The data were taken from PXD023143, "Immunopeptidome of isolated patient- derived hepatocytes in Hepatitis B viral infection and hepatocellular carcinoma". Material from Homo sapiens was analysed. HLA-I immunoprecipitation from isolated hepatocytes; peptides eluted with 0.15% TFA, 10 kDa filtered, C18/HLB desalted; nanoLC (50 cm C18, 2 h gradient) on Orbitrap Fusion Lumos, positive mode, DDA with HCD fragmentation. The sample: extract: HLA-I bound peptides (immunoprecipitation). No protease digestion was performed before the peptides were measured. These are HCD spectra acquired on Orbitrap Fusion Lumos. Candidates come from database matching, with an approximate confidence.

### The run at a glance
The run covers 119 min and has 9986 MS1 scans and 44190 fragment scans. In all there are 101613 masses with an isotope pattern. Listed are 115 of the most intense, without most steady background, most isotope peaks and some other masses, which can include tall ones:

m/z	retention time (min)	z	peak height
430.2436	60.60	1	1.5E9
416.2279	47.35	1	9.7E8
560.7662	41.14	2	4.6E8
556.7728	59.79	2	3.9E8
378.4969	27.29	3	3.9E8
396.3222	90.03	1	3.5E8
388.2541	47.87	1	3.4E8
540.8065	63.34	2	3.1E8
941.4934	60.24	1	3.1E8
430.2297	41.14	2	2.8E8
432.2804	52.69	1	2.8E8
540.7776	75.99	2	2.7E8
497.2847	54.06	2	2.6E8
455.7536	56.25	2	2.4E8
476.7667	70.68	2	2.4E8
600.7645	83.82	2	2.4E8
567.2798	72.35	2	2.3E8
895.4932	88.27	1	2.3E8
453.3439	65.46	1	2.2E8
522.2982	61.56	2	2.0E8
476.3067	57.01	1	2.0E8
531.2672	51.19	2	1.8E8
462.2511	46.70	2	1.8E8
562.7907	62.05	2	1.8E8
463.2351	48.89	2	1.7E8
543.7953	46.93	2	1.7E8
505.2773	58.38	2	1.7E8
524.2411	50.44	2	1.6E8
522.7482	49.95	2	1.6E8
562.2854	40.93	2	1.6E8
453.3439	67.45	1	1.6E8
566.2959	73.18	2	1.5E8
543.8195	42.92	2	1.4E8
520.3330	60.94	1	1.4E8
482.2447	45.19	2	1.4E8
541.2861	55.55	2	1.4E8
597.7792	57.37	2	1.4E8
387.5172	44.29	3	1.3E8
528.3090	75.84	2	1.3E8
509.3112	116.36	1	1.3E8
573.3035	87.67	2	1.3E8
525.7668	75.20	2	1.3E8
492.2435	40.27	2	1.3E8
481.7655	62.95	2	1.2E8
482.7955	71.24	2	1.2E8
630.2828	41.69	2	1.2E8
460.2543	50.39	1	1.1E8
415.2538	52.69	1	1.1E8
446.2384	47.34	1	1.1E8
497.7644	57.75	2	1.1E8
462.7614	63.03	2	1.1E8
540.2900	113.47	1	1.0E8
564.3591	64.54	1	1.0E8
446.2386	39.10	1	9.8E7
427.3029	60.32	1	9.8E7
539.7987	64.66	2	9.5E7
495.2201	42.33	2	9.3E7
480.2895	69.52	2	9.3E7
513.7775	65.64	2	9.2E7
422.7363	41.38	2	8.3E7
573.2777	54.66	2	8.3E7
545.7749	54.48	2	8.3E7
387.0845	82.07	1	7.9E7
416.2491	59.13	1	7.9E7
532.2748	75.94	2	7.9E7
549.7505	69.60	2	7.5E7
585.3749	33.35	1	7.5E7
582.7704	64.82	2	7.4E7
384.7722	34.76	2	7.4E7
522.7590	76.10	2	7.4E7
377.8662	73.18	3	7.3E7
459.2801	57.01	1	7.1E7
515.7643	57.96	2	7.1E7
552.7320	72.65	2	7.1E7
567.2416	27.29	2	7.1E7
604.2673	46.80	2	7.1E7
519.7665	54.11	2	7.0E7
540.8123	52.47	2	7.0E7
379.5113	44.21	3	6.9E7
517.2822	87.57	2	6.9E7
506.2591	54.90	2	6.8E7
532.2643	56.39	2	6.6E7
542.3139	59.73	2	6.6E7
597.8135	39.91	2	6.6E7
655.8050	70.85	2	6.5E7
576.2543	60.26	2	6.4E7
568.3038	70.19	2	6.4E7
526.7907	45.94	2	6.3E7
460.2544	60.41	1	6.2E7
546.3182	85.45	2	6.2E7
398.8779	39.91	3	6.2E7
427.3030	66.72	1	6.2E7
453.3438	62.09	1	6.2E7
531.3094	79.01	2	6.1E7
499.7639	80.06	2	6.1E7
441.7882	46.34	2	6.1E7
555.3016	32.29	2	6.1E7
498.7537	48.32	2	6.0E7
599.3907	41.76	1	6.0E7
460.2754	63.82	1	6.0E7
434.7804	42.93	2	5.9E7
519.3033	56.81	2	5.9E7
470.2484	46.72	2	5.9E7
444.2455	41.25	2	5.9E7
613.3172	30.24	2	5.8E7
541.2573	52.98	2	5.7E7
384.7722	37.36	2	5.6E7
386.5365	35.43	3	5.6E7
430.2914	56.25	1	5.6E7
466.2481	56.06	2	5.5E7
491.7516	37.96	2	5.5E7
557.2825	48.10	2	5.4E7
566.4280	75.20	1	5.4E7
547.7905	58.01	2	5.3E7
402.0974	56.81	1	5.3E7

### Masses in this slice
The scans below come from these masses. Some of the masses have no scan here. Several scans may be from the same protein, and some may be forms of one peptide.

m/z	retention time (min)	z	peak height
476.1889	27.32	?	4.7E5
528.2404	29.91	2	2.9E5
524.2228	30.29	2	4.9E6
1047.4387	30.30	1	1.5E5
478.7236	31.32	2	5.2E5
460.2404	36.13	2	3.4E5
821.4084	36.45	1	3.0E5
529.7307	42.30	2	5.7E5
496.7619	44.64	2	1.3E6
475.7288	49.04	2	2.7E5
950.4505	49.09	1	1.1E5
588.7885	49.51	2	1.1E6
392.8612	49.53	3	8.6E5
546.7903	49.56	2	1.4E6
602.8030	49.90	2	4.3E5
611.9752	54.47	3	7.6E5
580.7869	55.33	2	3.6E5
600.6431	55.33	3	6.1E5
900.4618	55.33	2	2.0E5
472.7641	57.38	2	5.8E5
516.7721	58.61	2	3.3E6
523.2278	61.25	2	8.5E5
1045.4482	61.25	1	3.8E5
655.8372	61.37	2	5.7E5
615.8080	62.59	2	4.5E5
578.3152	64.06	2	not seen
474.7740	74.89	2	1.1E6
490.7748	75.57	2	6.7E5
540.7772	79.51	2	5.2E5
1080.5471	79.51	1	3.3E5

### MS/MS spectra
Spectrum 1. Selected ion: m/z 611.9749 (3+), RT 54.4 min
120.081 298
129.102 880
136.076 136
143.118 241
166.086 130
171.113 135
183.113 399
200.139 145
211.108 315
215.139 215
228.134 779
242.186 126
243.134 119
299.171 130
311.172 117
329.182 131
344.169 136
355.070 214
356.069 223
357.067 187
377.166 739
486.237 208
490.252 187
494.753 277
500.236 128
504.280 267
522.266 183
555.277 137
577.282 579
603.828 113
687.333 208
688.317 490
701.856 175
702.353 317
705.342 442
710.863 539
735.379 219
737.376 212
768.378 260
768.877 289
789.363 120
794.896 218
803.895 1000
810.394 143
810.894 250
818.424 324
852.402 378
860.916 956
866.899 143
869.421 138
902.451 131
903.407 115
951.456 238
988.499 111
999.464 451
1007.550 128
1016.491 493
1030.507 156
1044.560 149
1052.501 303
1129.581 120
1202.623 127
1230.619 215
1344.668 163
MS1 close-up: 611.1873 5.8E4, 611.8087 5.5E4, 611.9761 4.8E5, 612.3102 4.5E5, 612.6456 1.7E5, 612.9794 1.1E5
Fragment annotation: 377.166: y3+; 490.252: y4+; 577.282: y5+; 705.342: y6+; 818.424: y7+; 710.863: y12++; 768.378: y13++; 803.895: y14++; 860.916: y15++; 228.134: b2+; 299.171: b3+; 869.421: b8+; 1016.491: b9+; 1129.581: b10+; 1344.668: b12+; 687.333: y6-H2O+; 688.317: y6-NH3+; 344.169: y6-H2O++; 701.856: y12-H2O++; 702.353: y12-NH3++; 794.896: y14-H2O++; 211.108: b2-NH3+; 852.402: b8-NH3+; 999.464: b9-NH3+; 500.236: b9-NH3++; 200.139: a2+; 988.499: a9+; 242.186: internal LK; 311.172: internal IQS-H2O; 329.182: internal IQS; 120.081: immonium F; 768.877: y13++ iso1
First choice: LNADQRNGFIQSLKDD
Probability correct: 99%
Protein: Immunoglobulin G-binding protein A (spa, P38507, Staphylococcus aureus), a common contaminant

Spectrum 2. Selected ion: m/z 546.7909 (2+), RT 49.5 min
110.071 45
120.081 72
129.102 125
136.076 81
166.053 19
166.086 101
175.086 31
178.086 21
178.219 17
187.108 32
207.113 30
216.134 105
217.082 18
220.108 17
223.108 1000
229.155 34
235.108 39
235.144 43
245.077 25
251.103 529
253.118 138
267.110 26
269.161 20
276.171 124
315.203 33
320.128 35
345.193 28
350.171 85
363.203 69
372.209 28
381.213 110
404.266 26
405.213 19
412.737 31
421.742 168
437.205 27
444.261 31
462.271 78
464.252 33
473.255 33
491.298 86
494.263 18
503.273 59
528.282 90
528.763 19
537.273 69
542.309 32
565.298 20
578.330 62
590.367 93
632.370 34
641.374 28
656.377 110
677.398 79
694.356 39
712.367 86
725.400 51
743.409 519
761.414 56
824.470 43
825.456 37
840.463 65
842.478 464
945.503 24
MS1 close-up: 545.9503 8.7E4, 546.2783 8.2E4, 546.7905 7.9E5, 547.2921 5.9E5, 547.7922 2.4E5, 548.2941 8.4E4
Fragment annotation: 166.086: y1+; 253.118: y2+; 381.213: y3+; 528.282: y4+; 656.377: y5+; 743.409: y6+; 372.209: y6++; 842.478: y7+; 421.742: y7++; 503.273: y8++; 251.103: b2+; 350.171: b3+; 437.205: b4+; 565.298: b5+; 712.367: b6+; 840.463: b7+; 464.252: b8++; 235.108: y2-H2O+; 363.203: y3-H2O+; 725.400: y6-H2O+; 824.470: y7-H2O+; 825.456: y7-NH3+; 412.737: y7-H2O++; 694.356: b6-H2O+; 223.108: a2+; 187.108: internal VS; 216.134: internal SK; 276.171: internal KF; 315.203: internal VSK; 404.266: internal KFK; 462.271: internal VSKF; 491.298: internal SKFK; 120.081: immonium F; 136.076: immonium Y
First choice: SYVSKFKSF
Probability correct: 99%
Protein: Na(+)/citrate cotransporter (SLC13A5, Q86YT5)

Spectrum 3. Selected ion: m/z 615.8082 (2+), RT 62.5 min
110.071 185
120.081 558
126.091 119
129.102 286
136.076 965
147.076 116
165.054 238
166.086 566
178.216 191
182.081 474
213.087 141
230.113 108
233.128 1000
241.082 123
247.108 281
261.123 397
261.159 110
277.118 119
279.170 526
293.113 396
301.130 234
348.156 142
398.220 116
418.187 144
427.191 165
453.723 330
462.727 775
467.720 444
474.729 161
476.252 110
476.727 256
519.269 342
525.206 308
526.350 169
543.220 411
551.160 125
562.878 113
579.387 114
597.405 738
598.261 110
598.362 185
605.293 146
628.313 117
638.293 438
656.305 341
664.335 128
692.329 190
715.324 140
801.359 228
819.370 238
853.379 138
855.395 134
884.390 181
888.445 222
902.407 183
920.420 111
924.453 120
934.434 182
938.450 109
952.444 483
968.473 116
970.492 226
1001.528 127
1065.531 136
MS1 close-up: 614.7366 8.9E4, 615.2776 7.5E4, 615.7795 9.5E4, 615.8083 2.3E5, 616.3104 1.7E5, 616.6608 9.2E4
Fragment annotation: 166.086: y1+; 279.170: y2+; 970.492: y8+; 261.123: b2+; 348.156: b3+; 605.293: b5+; 853.379: b7+; 427.191: b7++; 952.444: b8+; 476.727: b8++; 1065.531: b9+; 261.159: y2-H2O+; 418.187: b7-H2O++; 888.445: b8-CH4SO+; 934.434: b8-H2O+; 467.720: b8-H2O++; 1001.528: b9-CH4SO+; 233.128: a2+; 924.453: a8+; 476.252: internal KM[Oxidation]TV; 120.081: immonium F; 136.076: immonium Y
First choice: PYSEKM[Oxidation]TVLF
Probability correct: 99%
Protein: Structural maintenance of chromosomes protein 5 (SMC5, Q8IY18)

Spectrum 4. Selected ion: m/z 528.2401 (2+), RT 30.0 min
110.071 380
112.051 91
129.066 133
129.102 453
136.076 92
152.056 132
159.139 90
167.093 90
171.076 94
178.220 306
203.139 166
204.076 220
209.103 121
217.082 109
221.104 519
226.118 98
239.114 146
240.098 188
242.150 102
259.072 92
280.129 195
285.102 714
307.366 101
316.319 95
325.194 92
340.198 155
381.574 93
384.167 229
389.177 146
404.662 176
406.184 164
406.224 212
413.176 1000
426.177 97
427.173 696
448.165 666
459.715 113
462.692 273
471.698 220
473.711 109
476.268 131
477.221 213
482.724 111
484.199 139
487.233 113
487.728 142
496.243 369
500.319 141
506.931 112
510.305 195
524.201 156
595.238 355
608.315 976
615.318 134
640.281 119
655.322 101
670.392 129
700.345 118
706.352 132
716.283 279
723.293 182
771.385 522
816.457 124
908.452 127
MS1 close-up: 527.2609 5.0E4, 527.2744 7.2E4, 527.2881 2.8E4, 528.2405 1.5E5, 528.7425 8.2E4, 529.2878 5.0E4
Fragment annotation: 203.139: y2+; 340.198: y3+; 608.315: y6+; 771.385: y7+; 285.102: b2+; 448.165: b3+; 716.283: b6+; 427.173: b7++; 462.692: b8++; 221.104: b2-CH4SO+; 384.167: b3-CH4SO+; 496.243: precursor-CH4SO++; 406.184: internal PNGH; 477.221: internal PNGHA; 110.071: immonium H; 136.076: immonium Y
First choice: M[Oxidation]HYPNGHAI
Probability correct: 99%
Protein: Nuclear receptor subfamily 1 group D member 2 (NR1D2, Q14995)

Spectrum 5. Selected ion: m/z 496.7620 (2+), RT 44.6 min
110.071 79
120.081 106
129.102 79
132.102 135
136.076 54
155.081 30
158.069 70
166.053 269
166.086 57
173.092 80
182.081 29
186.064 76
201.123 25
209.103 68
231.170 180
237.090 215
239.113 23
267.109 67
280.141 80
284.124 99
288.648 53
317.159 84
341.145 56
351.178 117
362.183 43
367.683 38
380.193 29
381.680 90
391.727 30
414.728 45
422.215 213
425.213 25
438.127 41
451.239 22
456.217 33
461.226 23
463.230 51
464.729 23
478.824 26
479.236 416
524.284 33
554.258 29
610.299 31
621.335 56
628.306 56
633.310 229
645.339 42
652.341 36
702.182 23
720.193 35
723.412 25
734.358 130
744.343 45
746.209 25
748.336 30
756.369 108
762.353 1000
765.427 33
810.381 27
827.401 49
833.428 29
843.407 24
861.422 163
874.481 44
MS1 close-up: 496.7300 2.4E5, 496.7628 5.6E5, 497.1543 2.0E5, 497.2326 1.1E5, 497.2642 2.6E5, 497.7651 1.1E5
Fragment annotation: 132.102: y1+; 231.170: y2+; 209.103: b2+; 280.141: b3+; 351.178: b4+; 422.215: b5+; 479.236: b6+; 288.648: b7++; 633.310: b8+; 317.159: b8++; 762.353: b9+; 381.680: b9++; 861.422: b10+; 461.226: b6-H2O+; 744.343: b9-H2O+; 843.407: b10-H2O+; 451.239: a6+; 734.358: a9+; 833.428: a10+; 155.081: internal GP; 284.124: internal PGE; 341.145: internal GPGE; 110.071: immonium H
First choice: AHAAAGPGEVL
Probability correct: 99%
Protein: Zinc finger protein 574 (ZNF574, Q6ZN55)

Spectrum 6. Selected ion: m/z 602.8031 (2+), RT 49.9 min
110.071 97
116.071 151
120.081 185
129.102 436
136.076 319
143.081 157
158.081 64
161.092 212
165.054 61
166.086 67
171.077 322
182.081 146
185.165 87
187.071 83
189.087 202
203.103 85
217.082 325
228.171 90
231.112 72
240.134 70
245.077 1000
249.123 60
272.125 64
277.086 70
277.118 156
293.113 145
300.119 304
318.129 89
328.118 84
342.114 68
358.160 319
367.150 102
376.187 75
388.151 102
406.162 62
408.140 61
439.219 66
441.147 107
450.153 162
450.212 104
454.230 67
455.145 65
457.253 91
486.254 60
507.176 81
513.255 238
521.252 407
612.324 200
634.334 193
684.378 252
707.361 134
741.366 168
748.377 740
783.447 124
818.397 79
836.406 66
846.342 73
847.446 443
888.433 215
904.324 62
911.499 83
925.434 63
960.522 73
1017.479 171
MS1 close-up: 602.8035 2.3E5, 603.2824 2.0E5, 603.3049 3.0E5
Fragment annotation: 450.212: y3+; 521.252: y4+; 634.334: y5+; 748.377: y6+; 847.446: y7+; 960.522: y8+; 245.077: b2+; 358.160: b3+; 911.499: b8+; 277.086: y2-NH3+; 457.253: y4-CH4SO+; 684.378: y6-CH4SO+; 783.447: y7-CH4SO+; 439.219: b4-H2O+; 217.082: a2+
First choice: DEIVNIARQM[Oxidation]
Probability correct: 99%
Protein: Large ribosomal subunit protein uL11 (RPL12, P30050)

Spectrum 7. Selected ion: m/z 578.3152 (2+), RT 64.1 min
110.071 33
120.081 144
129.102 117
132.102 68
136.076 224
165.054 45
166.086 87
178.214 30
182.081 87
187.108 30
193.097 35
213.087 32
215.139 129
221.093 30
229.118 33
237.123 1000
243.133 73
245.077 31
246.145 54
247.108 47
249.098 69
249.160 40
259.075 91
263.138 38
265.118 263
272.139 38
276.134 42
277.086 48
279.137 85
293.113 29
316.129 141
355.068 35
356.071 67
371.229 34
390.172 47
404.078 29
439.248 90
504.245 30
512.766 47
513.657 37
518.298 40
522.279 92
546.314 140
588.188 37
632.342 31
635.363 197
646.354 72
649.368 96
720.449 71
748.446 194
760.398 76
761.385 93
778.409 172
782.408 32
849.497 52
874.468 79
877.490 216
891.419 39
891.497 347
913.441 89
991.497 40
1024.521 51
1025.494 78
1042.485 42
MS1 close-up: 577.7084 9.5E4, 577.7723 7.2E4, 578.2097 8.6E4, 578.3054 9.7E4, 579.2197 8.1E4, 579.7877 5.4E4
Fragment annotation: 132.102: y1+; 279.137: y2+; 522.279: b4+; 635.363: b5+; 748.446: b6+; 877.490: b7+; 439.248: b7++; 1024.521: b8+; 512.766: b8++; 215.139: y2-CH4SO+; 390.172: y3-H2O+; 720.449: a6+; 849.497: a7+; 546.314: precursor-CH4SO++; 110.071: immonium H
First choice: RHLDLIEM[Oxidation]L
Probability correct: 99%
Protein: Structural maintenance of chromosomes protein 5 (SMC5, Q8IY18)
Likely interfering peptide: TYLEKFQNL (2+), giving 246.145: y2+; 265.118: b2+; 649.368: y5+; 778.409: y6+; 782.408: b6+; 891.497: y7+

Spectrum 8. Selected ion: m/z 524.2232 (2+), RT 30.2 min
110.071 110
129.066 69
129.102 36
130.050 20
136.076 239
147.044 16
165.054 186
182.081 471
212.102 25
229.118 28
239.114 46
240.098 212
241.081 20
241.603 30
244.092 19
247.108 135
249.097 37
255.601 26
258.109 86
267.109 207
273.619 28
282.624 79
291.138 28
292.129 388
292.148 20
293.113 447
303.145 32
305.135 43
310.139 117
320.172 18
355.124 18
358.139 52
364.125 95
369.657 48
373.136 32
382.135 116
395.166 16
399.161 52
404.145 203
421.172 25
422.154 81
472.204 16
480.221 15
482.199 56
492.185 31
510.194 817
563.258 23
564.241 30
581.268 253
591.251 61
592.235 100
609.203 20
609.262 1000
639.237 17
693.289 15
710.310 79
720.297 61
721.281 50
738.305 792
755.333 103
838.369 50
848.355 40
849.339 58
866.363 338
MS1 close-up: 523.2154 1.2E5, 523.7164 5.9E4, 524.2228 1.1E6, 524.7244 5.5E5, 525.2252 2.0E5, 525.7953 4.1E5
Fragment annotation: 182.081: y1+; 310.139: y2+; 267.109: b2+; 382.135: b3+; 510.194: b4+; 255.601: b4++; 609.262: b5+; 305.135: b5++; 738.305: b6+; 369.657: b6++; 866.363: b7+; 292.129: y2-H2O+; 293.113: y2-NH3+; 421.172: y3-H2O+; 422.154: y3-NH3+; 249.097: b2-H2O+; 364.125: b3-H2O+; 492.185: b4-H2O+; 591.251: b5-H2O+; 592.235: b5-NH3+; 720.297: b6-H2O+; 721.281: b6-NH3+; 848.355: b7-H2O+; 849.339: b7-NH3+; 239.114: a2+; 482.199: a4+; 581.268: a5+; 710.310: a6+; 838.369: a7+; 229.118: internal VE; 240.098: internal EQ-H2O; 244.092: internal DQ; 258.109: internal EQ; 355.124: internal EDQ-H2O; 373.136: internal EDQ; 472.204: internal EDQV; 110.071: immonium H; 136.076: immonium Y
First choice: HEDQVEQY
Probability correct: 99%
Protein: Prelamin-A/C (LMNA, P02545)

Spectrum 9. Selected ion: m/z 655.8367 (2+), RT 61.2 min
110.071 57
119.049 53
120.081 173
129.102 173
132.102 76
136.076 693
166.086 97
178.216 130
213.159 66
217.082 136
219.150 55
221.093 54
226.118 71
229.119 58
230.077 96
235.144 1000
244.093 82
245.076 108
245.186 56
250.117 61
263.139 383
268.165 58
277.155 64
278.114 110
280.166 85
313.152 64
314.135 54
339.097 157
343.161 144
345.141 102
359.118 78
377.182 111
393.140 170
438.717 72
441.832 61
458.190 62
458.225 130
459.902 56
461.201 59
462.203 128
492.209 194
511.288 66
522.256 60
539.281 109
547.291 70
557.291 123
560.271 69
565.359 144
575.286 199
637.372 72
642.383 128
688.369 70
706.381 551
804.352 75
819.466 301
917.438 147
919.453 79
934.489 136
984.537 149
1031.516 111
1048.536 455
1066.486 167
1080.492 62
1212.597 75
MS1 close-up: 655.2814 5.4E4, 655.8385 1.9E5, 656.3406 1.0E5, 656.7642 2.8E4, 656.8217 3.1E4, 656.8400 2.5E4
Fragment annotation: 132.102: y1+; 245.186: y2+; 706.381: y6+; 819.466: y7+; 934.489: y8+; 1048.536: y9+; 263.139: b2+; 377.182: b3+; 492.209: b4+; 919.453: b8+; 1066.486: b9+; 642.383: y6-CH4SO+; 688.369: y6-H2O+; 984.537: y9-CH4SO+; 1031.516: y9-NH3+; 235.144: a2+; 229.119: internal DI; 230.077: internal ND; 250.117: internal YN-CO; 278.114: internal YN; 343.161: internal NDI; 393.140: internal YND; 462.203: internal GKEM[Oxidation]; 136.076: immonium Y
First choice: VYNDIGKEM[Oxidation]LL
Probability correct: 99%
Protein: Kinesin-like protein KIF1B (KIF1B, O60333)

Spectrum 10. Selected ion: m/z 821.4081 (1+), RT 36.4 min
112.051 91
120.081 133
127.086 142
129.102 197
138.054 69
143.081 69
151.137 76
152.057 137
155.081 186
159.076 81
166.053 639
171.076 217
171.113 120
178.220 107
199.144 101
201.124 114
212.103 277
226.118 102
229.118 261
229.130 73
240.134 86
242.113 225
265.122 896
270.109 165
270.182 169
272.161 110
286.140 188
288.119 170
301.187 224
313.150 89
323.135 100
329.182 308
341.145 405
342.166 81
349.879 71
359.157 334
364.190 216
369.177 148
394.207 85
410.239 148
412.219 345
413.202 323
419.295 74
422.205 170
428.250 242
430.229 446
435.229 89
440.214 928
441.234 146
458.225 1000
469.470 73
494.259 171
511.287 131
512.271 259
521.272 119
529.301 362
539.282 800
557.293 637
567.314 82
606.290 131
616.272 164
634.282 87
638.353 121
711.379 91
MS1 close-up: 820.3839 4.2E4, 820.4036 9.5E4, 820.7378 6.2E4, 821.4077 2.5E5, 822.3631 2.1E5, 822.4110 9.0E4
Fragment annotation: 166.053: y1+; 265.122: y2+; 364.190: y3+; 435.229: y4+; 229.118: b2+; 286.140: b3+; 458.225: b5+; 557.293: b6+; 369.177: b4-H2O+; 440.214: b5-H2O+; 539.282: b6-H2O+; 638.353: b7-H2O+; 201.124: a2+; 430.229: a5+; 529.301: a6+; 159.076: internal GT; 171.113: internal AV; 199.144: internal VV; 270.109: internal EGT-H2O; 270.182: internal AVV; 272.161: internal TAV; 288.119: internal EGT; 329.182: internal GTAV; 359.157: internal EGTA
First choice: VEGTAVVM[Oxidation]
Probability correct: 99%
Protein: Ubiquitin carboxyl-terminal hydrolase MINDY-3 (MINDY3, Q9H8M7)

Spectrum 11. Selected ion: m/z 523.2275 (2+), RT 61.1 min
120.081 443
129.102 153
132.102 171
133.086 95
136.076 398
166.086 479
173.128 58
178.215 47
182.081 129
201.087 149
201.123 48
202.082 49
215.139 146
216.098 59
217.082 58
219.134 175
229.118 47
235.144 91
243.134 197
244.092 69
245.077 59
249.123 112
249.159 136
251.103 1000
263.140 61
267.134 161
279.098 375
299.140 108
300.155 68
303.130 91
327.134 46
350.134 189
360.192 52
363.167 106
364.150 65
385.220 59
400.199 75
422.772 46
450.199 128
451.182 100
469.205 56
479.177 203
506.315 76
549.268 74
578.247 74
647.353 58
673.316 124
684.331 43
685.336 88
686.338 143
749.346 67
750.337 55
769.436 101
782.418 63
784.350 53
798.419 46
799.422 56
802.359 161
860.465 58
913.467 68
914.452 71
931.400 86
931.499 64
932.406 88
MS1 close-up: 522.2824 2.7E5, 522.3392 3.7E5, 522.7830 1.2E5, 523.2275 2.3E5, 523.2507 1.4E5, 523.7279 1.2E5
Fragment annotation: 166.086: y1+; 267.134: y2+; 279.098: b2+; 350.134: b3+; 479.177: b4+; 578.247: b5+; 249.123: y2-H2O+; 363.167: y3-H2O+; 364.150: y3-NH3+; 450.199: y4-H2O+; 451.182: y4-NH3+; 549.268: y5-H2O+; 749.346: y7-H2O+; 750.337: y7-NH3+; 251.103: a2+; 201.087: internal AE; 201.123: internal EV-CO; 202.082: internal SN; 216.098: internal NT; 229.118: internal EV; 300.155: internal AEV; 303.130: internal SNT; 120.081: immonium F; 136.076: immonium Y
First choice: DYAEVSNTF
Probability correct: 99%
Protein: DNA-directed RNA polymerase III subunit RPC3 (POLR3C, Q9BUI4)

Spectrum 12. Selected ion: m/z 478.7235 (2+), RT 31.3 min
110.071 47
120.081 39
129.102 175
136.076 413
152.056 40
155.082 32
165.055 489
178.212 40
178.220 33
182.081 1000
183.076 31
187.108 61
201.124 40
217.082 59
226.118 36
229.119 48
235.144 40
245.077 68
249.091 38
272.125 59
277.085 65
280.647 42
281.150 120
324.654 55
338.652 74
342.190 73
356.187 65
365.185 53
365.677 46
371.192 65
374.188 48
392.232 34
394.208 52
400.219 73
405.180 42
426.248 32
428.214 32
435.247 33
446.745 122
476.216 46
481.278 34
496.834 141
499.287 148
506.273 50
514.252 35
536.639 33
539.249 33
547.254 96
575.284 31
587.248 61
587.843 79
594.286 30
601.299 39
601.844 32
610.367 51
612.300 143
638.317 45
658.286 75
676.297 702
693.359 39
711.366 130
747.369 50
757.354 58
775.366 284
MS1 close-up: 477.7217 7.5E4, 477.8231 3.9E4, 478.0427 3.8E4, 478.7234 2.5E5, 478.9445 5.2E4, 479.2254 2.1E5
Fragment annotation: 182.081: y1+; 281.150: y2+; 277.085: b2+; 405.180: b3+; 476.216: b4+; 547.254: b5+; 676.297: b6+; 338.652: b6++; 775.366: b7+; 612.300: b6-CH4SO+; 658.286: b6-H2O+; 711.366: b7-CH4SO+; 757.354: b7-H2O+; 249.091: a2+; 747.369: a7+; 201.124: internal EV-CO; 229.119: internal EV; 272.125: internal AAE; 371.192: internal AAEV; 400.219: internal EKAA; 136.076: immonium Y
First choice: M[Oxidation]EKAAEVY
Probability correct: 99%
Protein: Hepatoma-derived growth factor-related protein 2 (HDGFL2, Q7Z4V5)

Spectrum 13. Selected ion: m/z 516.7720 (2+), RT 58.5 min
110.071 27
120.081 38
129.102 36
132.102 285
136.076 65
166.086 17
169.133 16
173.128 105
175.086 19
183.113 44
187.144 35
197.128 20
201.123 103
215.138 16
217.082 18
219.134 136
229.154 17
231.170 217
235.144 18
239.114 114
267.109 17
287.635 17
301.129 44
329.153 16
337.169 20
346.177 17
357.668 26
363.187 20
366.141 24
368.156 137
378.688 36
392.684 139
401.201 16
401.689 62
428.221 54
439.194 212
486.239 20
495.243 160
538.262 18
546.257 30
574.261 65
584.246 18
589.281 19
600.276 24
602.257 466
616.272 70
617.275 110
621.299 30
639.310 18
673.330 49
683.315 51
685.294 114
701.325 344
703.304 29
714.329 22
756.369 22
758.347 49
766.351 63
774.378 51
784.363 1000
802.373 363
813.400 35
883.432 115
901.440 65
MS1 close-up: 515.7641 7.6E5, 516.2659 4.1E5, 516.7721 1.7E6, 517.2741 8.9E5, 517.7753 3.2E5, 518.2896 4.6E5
Fragment annotation: 132.102: y1+; 231.170: y2+; 239.114: b2+; 368.156: b3+; 439.194: b4+; 602.257: b5+; 701.325: b6+; 802.373: b7+; 401.689: b7++; 901.440: b8+; 584.246: b5-H2O+; 683.315: b6-H2O+; 784.363: b7-H2O+; 392.684: b7-H2O++; 883.432: b8-H2O+; 574.261: a5+; 673.330: a6+; 774.378: a7+; 173.128: internal VT-CO; 183.113: internal VT-H2O; 201.123: internal VT; 267.109: internal HE; 110.071: immonium H; 136.076: immonium Y
First choice: THEAYVTVL
Probability correct: 99%
Protein: Interferon alpha/beta receptor 2 (IFNAR2, P48551)

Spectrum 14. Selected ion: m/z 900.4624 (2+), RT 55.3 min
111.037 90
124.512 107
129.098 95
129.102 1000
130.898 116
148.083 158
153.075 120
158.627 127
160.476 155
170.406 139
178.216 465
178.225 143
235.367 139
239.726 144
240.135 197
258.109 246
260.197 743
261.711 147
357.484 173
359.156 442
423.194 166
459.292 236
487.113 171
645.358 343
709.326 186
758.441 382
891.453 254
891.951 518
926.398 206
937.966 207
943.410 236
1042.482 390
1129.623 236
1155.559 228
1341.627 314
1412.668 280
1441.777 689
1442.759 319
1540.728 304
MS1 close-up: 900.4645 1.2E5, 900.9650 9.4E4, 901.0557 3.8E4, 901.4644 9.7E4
Fragment annotation: 260.197: y2+; 459.292: y4+; 645.358: y6+; 758.441: y7+; 1129.623: y11+; 1441.777: y14+; 359.156: b3+; 943.410: b9+; 1042.482: b10+; 1155.559: b11+; 1341.627: b13+; 1412.668: b14+; 1540.728: b15+; 891.453: precursor-H2O++; 891.951: precursor-NH3++; 258.109: internal GEA
First choice: KDDPSQSANVLGEAQKL
Probability correct: 99%
Protein: Immunoglobulin G-binding protein A (spa, P38507, Staphylococcus aureus), a common contaminant

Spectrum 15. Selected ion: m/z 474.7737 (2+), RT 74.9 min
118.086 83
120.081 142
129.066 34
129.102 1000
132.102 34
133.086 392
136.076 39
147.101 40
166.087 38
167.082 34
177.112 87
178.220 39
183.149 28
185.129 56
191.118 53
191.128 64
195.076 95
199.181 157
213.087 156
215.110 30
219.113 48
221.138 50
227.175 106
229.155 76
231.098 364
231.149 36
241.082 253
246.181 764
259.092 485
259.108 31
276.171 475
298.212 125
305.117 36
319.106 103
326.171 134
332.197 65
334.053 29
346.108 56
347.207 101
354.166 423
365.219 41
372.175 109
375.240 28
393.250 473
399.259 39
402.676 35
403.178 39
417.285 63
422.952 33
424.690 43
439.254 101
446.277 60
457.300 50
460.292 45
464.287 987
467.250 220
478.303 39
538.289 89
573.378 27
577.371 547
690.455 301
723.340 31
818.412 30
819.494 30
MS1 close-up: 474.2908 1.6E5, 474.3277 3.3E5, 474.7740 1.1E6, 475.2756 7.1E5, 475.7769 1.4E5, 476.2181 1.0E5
Fragment annotation: 118.086: y1+; 246.181: y2+; 393.250: y3+; 464.287: y4+; 577.371: y5+; 690.455: y6+; 819.494: y7+; 259.092: b2+; 372.175: b3+; 229.155: y2-NH3+; 375.240: y3-H2O+; 446.277: y4-H2O+; 241.082: b2-H2O+; 354.166: b3-H2O+; 467.250: b4-H2O+; 538.289: b5-H2O+; 231.098: a2+; 185.129: internal LA; 191.118: internal AF-CO; 199.181: internal LL-CO; 219.113: internal AF; 227.175: internal LL; 276.171: internal FK; 298.212: internal LLA; 332.197: internal LAF; 347.207: internal AFK; 460.292: internal LAFK; 120.081: immonium F
First choice: EELLAFKV
Probability correct: 99%
Protein: Nuclear receptor subfamily 1 group D member 2 (NR1D2, Q14995)

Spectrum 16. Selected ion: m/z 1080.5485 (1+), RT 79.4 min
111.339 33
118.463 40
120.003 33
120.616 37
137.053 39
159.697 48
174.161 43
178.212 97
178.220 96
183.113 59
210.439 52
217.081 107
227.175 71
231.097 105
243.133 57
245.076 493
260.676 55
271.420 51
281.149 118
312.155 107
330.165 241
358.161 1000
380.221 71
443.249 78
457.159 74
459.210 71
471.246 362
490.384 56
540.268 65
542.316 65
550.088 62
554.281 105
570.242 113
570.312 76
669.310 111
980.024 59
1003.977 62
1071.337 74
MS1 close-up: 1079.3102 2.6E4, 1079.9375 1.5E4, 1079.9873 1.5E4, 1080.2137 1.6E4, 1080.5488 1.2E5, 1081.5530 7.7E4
Fragment annotation: 281.149: y2+; 245.076: b2+; 358.161: b3+; 471.246: b4+; 570.312: b5+; 217.081: a2+; 330.165: a3+; 443.249: a4+; 542.316: a5+; 227.175: internal LL; 231.097: internal TE; 243.133: internal EL
First choice: DELLVTEVY
Probability correct: 95%
Protein: Centrosomal protein of 192 kDa (CEP192, Q8TEP8)

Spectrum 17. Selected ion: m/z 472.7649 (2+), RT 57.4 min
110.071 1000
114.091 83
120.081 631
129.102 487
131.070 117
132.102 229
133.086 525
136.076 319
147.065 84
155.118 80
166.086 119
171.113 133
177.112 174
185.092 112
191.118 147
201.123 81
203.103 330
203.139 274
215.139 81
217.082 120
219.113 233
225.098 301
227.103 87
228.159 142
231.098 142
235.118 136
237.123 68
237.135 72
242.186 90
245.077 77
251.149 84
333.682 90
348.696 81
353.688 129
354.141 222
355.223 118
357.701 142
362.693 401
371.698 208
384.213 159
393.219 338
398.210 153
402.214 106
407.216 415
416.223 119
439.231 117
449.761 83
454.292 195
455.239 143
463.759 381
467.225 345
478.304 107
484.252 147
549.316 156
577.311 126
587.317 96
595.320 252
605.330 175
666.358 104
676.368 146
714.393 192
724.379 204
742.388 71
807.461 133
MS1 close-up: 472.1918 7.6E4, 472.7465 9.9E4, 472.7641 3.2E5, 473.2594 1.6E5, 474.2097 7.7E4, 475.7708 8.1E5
Fragment annotation: 132.102: y1+; 203.139: y2+; 478.304: y4+; 807.461: y7+; 225.098: b2+; 354.141: b3+; 467.225: b4+; 595.320: b5+; 742.388: b6+; 371.698: b6++; 407.216: b7++; 114.091: y1-H2O+; 577.311: b5-H2O+; 724.379: b6-H2O+; 362.693: b6-H2O++; 398.210: b7-H2O++; 439.231: a4+; 714.393: a6+; 463.759: precursor-H2O++; 191.118: internal FA-CO; 217.082: internal SE; 219.113: internal FA; 242.186: internal IK; 110.071: immonium H; 120.081: immonium F
First choice: HSEIKFAL
Probability correct: 99%
Protein: Hepatoma-derived growth factor-related protein 2 (HDGFL2, Q7Z4V5)

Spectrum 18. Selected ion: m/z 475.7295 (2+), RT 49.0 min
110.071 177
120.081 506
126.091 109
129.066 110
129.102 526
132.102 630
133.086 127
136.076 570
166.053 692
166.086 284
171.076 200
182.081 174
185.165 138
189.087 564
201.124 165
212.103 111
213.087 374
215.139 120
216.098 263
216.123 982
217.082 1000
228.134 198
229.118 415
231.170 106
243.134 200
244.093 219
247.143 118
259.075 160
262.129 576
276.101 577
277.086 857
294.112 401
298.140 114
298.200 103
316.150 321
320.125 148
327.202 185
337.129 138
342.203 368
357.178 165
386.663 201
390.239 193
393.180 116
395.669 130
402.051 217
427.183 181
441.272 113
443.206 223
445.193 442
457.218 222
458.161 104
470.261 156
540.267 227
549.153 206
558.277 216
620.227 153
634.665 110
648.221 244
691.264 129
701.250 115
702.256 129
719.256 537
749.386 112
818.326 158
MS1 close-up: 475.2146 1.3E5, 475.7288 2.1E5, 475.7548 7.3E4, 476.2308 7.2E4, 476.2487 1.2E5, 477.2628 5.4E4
Fragment annotation: 166.053: y1+; 294.112: y2+; 393.180: y3+; 217.082: b2+; 316.150: b3+; 445.193: b4+; 558.277: b5+; 276.101: y2-H2O+; 277.086: y2-NH3+; 298.140: b3-H2O+; 427.183: b4-H2O+; 540.267: b5-H2O+; 189.087: a2+; 342.203: internal VEL; 441.272: internal VELV; 470.261: internal ELVQ
First choice: SEVELVQM[Oxidation]
Probability correct: 99%
Protein: Creatine kinase B-type (CKB, P12277)

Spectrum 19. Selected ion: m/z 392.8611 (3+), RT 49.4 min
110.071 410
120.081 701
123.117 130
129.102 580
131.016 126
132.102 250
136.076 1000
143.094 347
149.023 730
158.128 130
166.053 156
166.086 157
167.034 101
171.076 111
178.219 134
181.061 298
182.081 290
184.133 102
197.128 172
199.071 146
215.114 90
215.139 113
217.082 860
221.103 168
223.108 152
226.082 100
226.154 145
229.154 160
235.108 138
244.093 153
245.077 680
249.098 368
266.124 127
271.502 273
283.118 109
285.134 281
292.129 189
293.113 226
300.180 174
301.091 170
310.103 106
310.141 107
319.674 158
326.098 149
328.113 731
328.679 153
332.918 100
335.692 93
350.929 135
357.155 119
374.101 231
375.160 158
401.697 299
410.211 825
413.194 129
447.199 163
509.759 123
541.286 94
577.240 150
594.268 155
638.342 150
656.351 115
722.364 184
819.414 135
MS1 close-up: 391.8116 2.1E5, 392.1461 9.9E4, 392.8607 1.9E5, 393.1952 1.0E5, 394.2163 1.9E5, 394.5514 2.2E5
Fragment annotation: 182.081: y1+; 310.141: y2+; 447.199: y3+; 594.268: y4+; 722.364: y5+; 819.414: y6+; 410.211: y6++; 245.077: b2+; 292.129: y2-H2O+; 293.113: y2-NH3+; 577.240: y4-NH3+; 401.697: y6-NH3++; 217.082: a2+; 413.194: internal FHQ; 541.286: internal KFHQ; 638.342: internal PKFHQ; 110.071: immonium H; 120.081: immonium F; 136.076: immonium Y
First choice: DELPKFHQY
Probability correct: 99%
Protein: Dynamin-binding protein (DNMBP, Q6XZF7)

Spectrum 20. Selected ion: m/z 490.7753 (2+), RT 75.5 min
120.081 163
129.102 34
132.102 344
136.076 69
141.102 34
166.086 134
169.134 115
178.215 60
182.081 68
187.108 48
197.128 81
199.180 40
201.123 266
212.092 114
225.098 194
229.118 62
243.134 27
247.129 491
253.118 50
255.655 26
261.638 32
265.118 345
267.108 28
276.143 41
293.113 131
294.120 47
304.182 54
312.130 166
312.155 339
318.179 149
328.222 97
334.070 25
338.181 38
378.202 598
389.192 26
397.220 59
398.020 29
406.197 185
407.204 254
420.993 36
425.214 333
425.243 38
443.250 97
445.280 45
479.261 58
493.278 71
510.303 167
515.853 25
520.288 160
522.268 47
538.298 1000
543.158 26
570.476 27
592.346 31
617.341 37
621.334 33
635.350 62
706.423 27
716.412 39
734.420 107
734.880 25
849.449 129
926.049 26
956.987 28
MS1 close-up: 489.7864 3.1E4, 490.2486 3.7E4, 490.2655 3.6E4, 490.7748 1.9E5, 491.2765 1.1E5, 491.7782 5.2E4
Fragment annotation: 132.102: y1+; 247.129: y2+; 443.250: y4+; 225.098: b2+; 312.130: b3+; 425.214: b4+; 538.298: b5+; 635.350: b6+; 318.179: b6++; 734.420: b7+; 849.449: b8+; 229.118: y2-H2O+; 425.243: y4-H2O+; 294.120: b3-H2O+; 407.204: b4-H2O+; 520.288: b5-H2O+; 617.341: b6-H2O+; 716.412: b7-H2O+; 397.220: a4+; 510.303: a5+; 706.423: a7+; 169.134: internal PV-CO; 197.128: internal PV; 201.123: internal SL; 312.155: internal PVD; 338.181: internal HSL
First choice: SHSLLPVDI
Probability correct: 99%
Protein: Signal transducer and activator of transcription 2 (STAT2, P52630)

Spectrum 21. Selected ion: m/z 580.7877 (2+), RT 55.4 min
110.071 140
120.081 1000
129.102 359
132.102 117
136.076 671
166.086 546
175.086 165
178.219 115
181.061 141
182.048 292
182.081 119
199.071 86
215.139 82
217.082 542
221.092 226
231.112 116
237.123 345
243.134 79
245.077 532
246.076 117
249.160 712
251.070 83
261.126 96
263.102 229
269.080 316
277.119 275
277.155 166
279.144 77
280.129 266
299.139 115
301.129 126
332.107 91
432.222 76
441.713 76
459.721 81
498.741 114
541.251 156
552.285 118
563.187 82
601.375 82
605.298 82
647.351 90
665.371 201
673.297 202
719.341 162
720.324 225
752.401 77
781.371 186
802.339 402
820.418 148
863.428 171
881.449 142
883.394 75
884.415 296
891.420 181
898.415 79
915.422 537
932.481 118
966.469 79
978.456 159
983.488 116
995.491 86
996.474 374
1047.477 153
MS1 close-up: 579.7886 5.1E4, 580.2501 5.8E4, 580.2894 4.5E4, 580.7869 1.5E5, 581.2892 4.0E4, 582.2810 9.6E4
Fragment annotation: 166.086: y1+; 280.129: y2+; 884.415: y7+; 1047.477: y8+; 277.155: b2+; 552.285: b4+; 665.371: b5+; 752.401: b6+; 881.449: b7+; 995.491: b8+; 263.102: y2-NH3+; 820.418: y7-CH4SO+; 983.488: y8-CH4SO+; 601.375: b5-CH4SO+; 647.351: b5-H2O+; 863.428: b7-H2O+; 432.222: b7-H2O++; 978.456: b8-NH3+; 249.160: a2+; 120.081: immonium F; 136.076: immonium Y
First choice: LYKM[Oxidation]LSENF
Probability correct: 99%
Protein: DNA-directed RNA polymerase III subunit RPC3 (POLR3C, Q9BUI4)

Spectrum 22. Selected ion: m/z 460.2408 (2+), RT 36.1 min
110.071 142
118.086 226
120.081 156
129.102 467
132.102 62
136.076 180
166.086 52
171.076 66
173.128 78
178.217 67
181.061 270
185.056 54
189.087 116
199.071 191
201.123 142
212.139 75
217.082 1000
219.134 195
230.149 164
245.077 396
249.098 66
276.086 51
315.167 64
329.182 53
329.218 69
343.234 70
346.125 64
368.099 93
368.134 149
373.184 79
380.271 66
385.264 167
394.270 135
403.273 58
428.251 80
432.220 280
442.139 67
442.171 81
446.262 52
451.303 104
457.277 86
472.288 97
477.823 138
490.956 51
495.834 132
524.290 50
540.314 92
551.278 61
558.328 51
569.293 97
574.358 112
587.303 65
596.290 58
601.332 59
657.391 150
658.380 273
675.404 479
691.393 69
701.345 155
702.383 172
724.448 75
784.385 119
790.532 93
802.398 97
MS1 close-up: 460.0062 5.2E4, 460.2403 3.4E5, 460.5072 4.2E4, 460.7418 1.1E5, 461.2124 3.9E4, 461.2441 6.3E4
Fragment annotation: 118.086: y1+; 219.134: y2+; 446.262: y4+; 574.358: y5+; 675.404: y6+; 245.077: b2+; 346.125: b3+; 587.303: b5+; 701.345: b6+; 802.398: b7+; 201.123: y2-H2O+; 315.167: y3-H2O+; 428.251: y4-H2O+; 657.391: y6-H2O+; 658.380: y6-NH3+; 569.293: b5-H2O+; 784.385: b7-H2O+; 217.082: a2+; 212.139: internal TK-H2O; 230.149: internal TK; 329.182: internal LNT; 343.234: internal TKL; 457.277: internal TKLN
First choice: DETKLNTV
Probability correct: 99%
Protein: Partitioning defective 3 homolog (PARD3, Q8TEW0)

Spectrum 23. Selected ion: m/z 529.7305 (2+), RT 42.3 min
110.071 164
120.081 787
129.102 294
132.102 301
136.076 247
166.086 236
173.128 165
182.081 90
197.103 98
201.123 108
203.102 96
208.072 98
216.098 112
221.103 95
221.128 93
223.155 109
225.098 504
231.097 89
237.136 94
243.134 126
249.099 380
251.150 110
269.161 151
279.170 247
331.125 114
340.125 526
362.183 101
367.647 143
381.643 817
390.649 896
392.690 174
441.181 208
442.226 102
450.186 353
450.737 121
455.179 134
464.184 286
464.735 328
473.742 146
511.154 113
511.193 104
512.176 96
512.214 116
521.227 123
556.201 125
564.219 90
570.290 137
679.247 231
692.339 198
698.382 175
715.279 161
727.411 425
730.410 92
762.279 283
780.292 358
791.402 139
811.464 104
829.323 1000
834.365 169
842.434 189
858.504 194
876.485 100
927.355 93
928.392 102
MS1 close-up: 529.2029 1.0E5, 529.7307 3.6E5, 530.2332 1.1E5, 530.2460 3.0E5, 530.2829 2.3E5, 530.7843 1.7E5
Fragment annotation: 132.102: y1+; 279.170: y2+; 340.125: b3+; 556.201: b5+; 780.292: b7+; 390.649: b7++; 927.355: b8+; 464.184: b8++; 762.279: b7-H2O+; 381.643: b7-H2O++; 455.179: b8-H2O++; 225.098: a2+; 110.071: immonium H; 120.081: immonium F
First choice: DHSSESHFL
Probability correct: 95%
Protein: Zinc finger protein 574 (ZNF574, Q6ZN55)

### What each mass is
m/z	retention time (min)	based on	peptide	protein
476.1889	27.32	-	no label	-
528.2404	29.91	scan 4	M[Oxidation]HYPNGHAI	NR1D2
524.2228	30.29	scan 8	HEDQVEQY	LMNA
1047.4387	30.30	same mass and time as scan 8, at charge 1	HEDQVEQY	LMNA
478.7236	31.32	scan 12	M[Oxidation]EKAAEVY	HDGFL2
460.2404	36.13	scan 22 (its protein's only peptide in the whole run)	DETKLNTV	PARD3 (rests on one peptide)
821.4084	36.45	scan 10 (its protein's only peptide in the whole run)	VEGTAVVM[Oxidation]	MINDY3 (rests on one peptide)
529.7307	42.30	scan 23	DHSSESHFL	ZNF574
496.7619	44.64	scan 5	AHAAAGPGEVL	ZNF574
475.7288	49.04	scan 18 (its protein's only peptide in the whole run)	SEVELVQM[Oxidation]	CKB (rests on one peptide)
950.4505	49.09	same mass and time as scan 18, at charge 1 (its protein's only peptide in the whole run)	SEVELVQM[Oxidation]	CKB (rests on one peptide)
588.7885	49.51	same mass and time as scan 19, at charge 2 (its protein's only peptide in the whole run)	DELPKFHQY	DNMBP (rests on one peptide)
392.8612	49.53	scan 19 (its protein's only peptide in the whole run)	DELPKFHQY	DNMBP (rests on one peptide)
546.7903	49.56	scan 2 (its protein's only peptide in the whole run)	SYVSKFKSF	SLC13A5 (rests on one peptide)
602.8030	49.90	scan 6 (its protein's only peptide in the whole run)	DEIVNIARQM[Oxidation]	RPL12 (rests on one peptide)
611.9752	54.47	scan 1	LNADQRNGFIQSLKDD	spa of Staphylococcus aureus, a contaminant
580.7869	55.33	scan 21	LYKM[Oxidation]LSENF	POLR3C
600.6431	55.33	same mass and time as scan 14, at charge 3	KDDPSQSANVLGEAQKL	spa of Staphylococcus aureus, a contaminant
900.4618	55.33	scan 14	KDDPSQSANVLGEAQKL	spa of Staphylococcus aureus, a contaminant
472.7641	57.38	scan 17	HSEIKFAL	HDGFL2
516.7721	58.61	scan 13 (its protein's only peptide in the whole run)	THEAYVTVL	IFNAR2 (rests on one peptide)
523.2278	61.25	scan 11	DYAEVSNTF	POLR3C
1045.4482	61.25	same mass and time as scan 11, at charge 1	DYAEVSNTF	POLR3C
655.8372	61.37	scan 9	VYNDIGKEM[Oxidation]LL	KIF1B
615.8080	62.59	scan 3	PYSEKM[Oxidation]TVLF	SMC5
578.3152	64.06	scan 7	RHLDLIEM[Oxidation]L	SMC5
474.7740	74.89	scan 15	EELLAFKV	NR1D2
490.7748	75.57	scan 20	SHSLLPVDI	STAT2
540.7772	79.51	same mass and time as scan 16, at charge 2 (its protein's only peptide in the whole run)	DELLVTEVY	CEP192 (rests on one peptide)
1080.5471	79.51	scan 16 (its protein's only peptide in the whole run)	DELLVTEVY	CEP192 (rests on one peptide)

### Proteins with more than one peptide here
- Scans 1 and 14: 2 peptides of Immunoglobulin G-binding protein A (spa, P38507, Staphylococcus aureus), a common contaminant. These scans cover residues 56-85 of its 508 residues.
- Scans 3 and 7: 2 peptides of Structural maintenance of chromosomes protein 5 (SMC5, Q8IY18). These scans cover residues 258-266 and 1061-1070 of its 1101 residues.
- Scans 4 and 15: 2 peptides of Nuclear receptor subfamily 1 group D member 2 (NR1D2, Q14995). These scans cover residues 328-336 and 570-577 of its 579 residues.
- Scans 5 and 23: 2 peptides of Zinc finger protein 574 (ZNF574, Q6ZN55). These scans cover residues 357-365 and 688-698 of its 896 residues.
- Scans 11 and 21: 2 peptides of DNA-directed RNA polymerase III subunit RPC3 (POLR3C, Q9BUI4). These scans cover residues 140-148 and 395-403 of its 534 residues.
- Scans 12 and 17: 2 peptides of Hepatoma-derived growth factor-related protein 2 (HDGFL2, Q7Z4V5). These scans cover residues 479-486 and 536-543 of its 671 residues.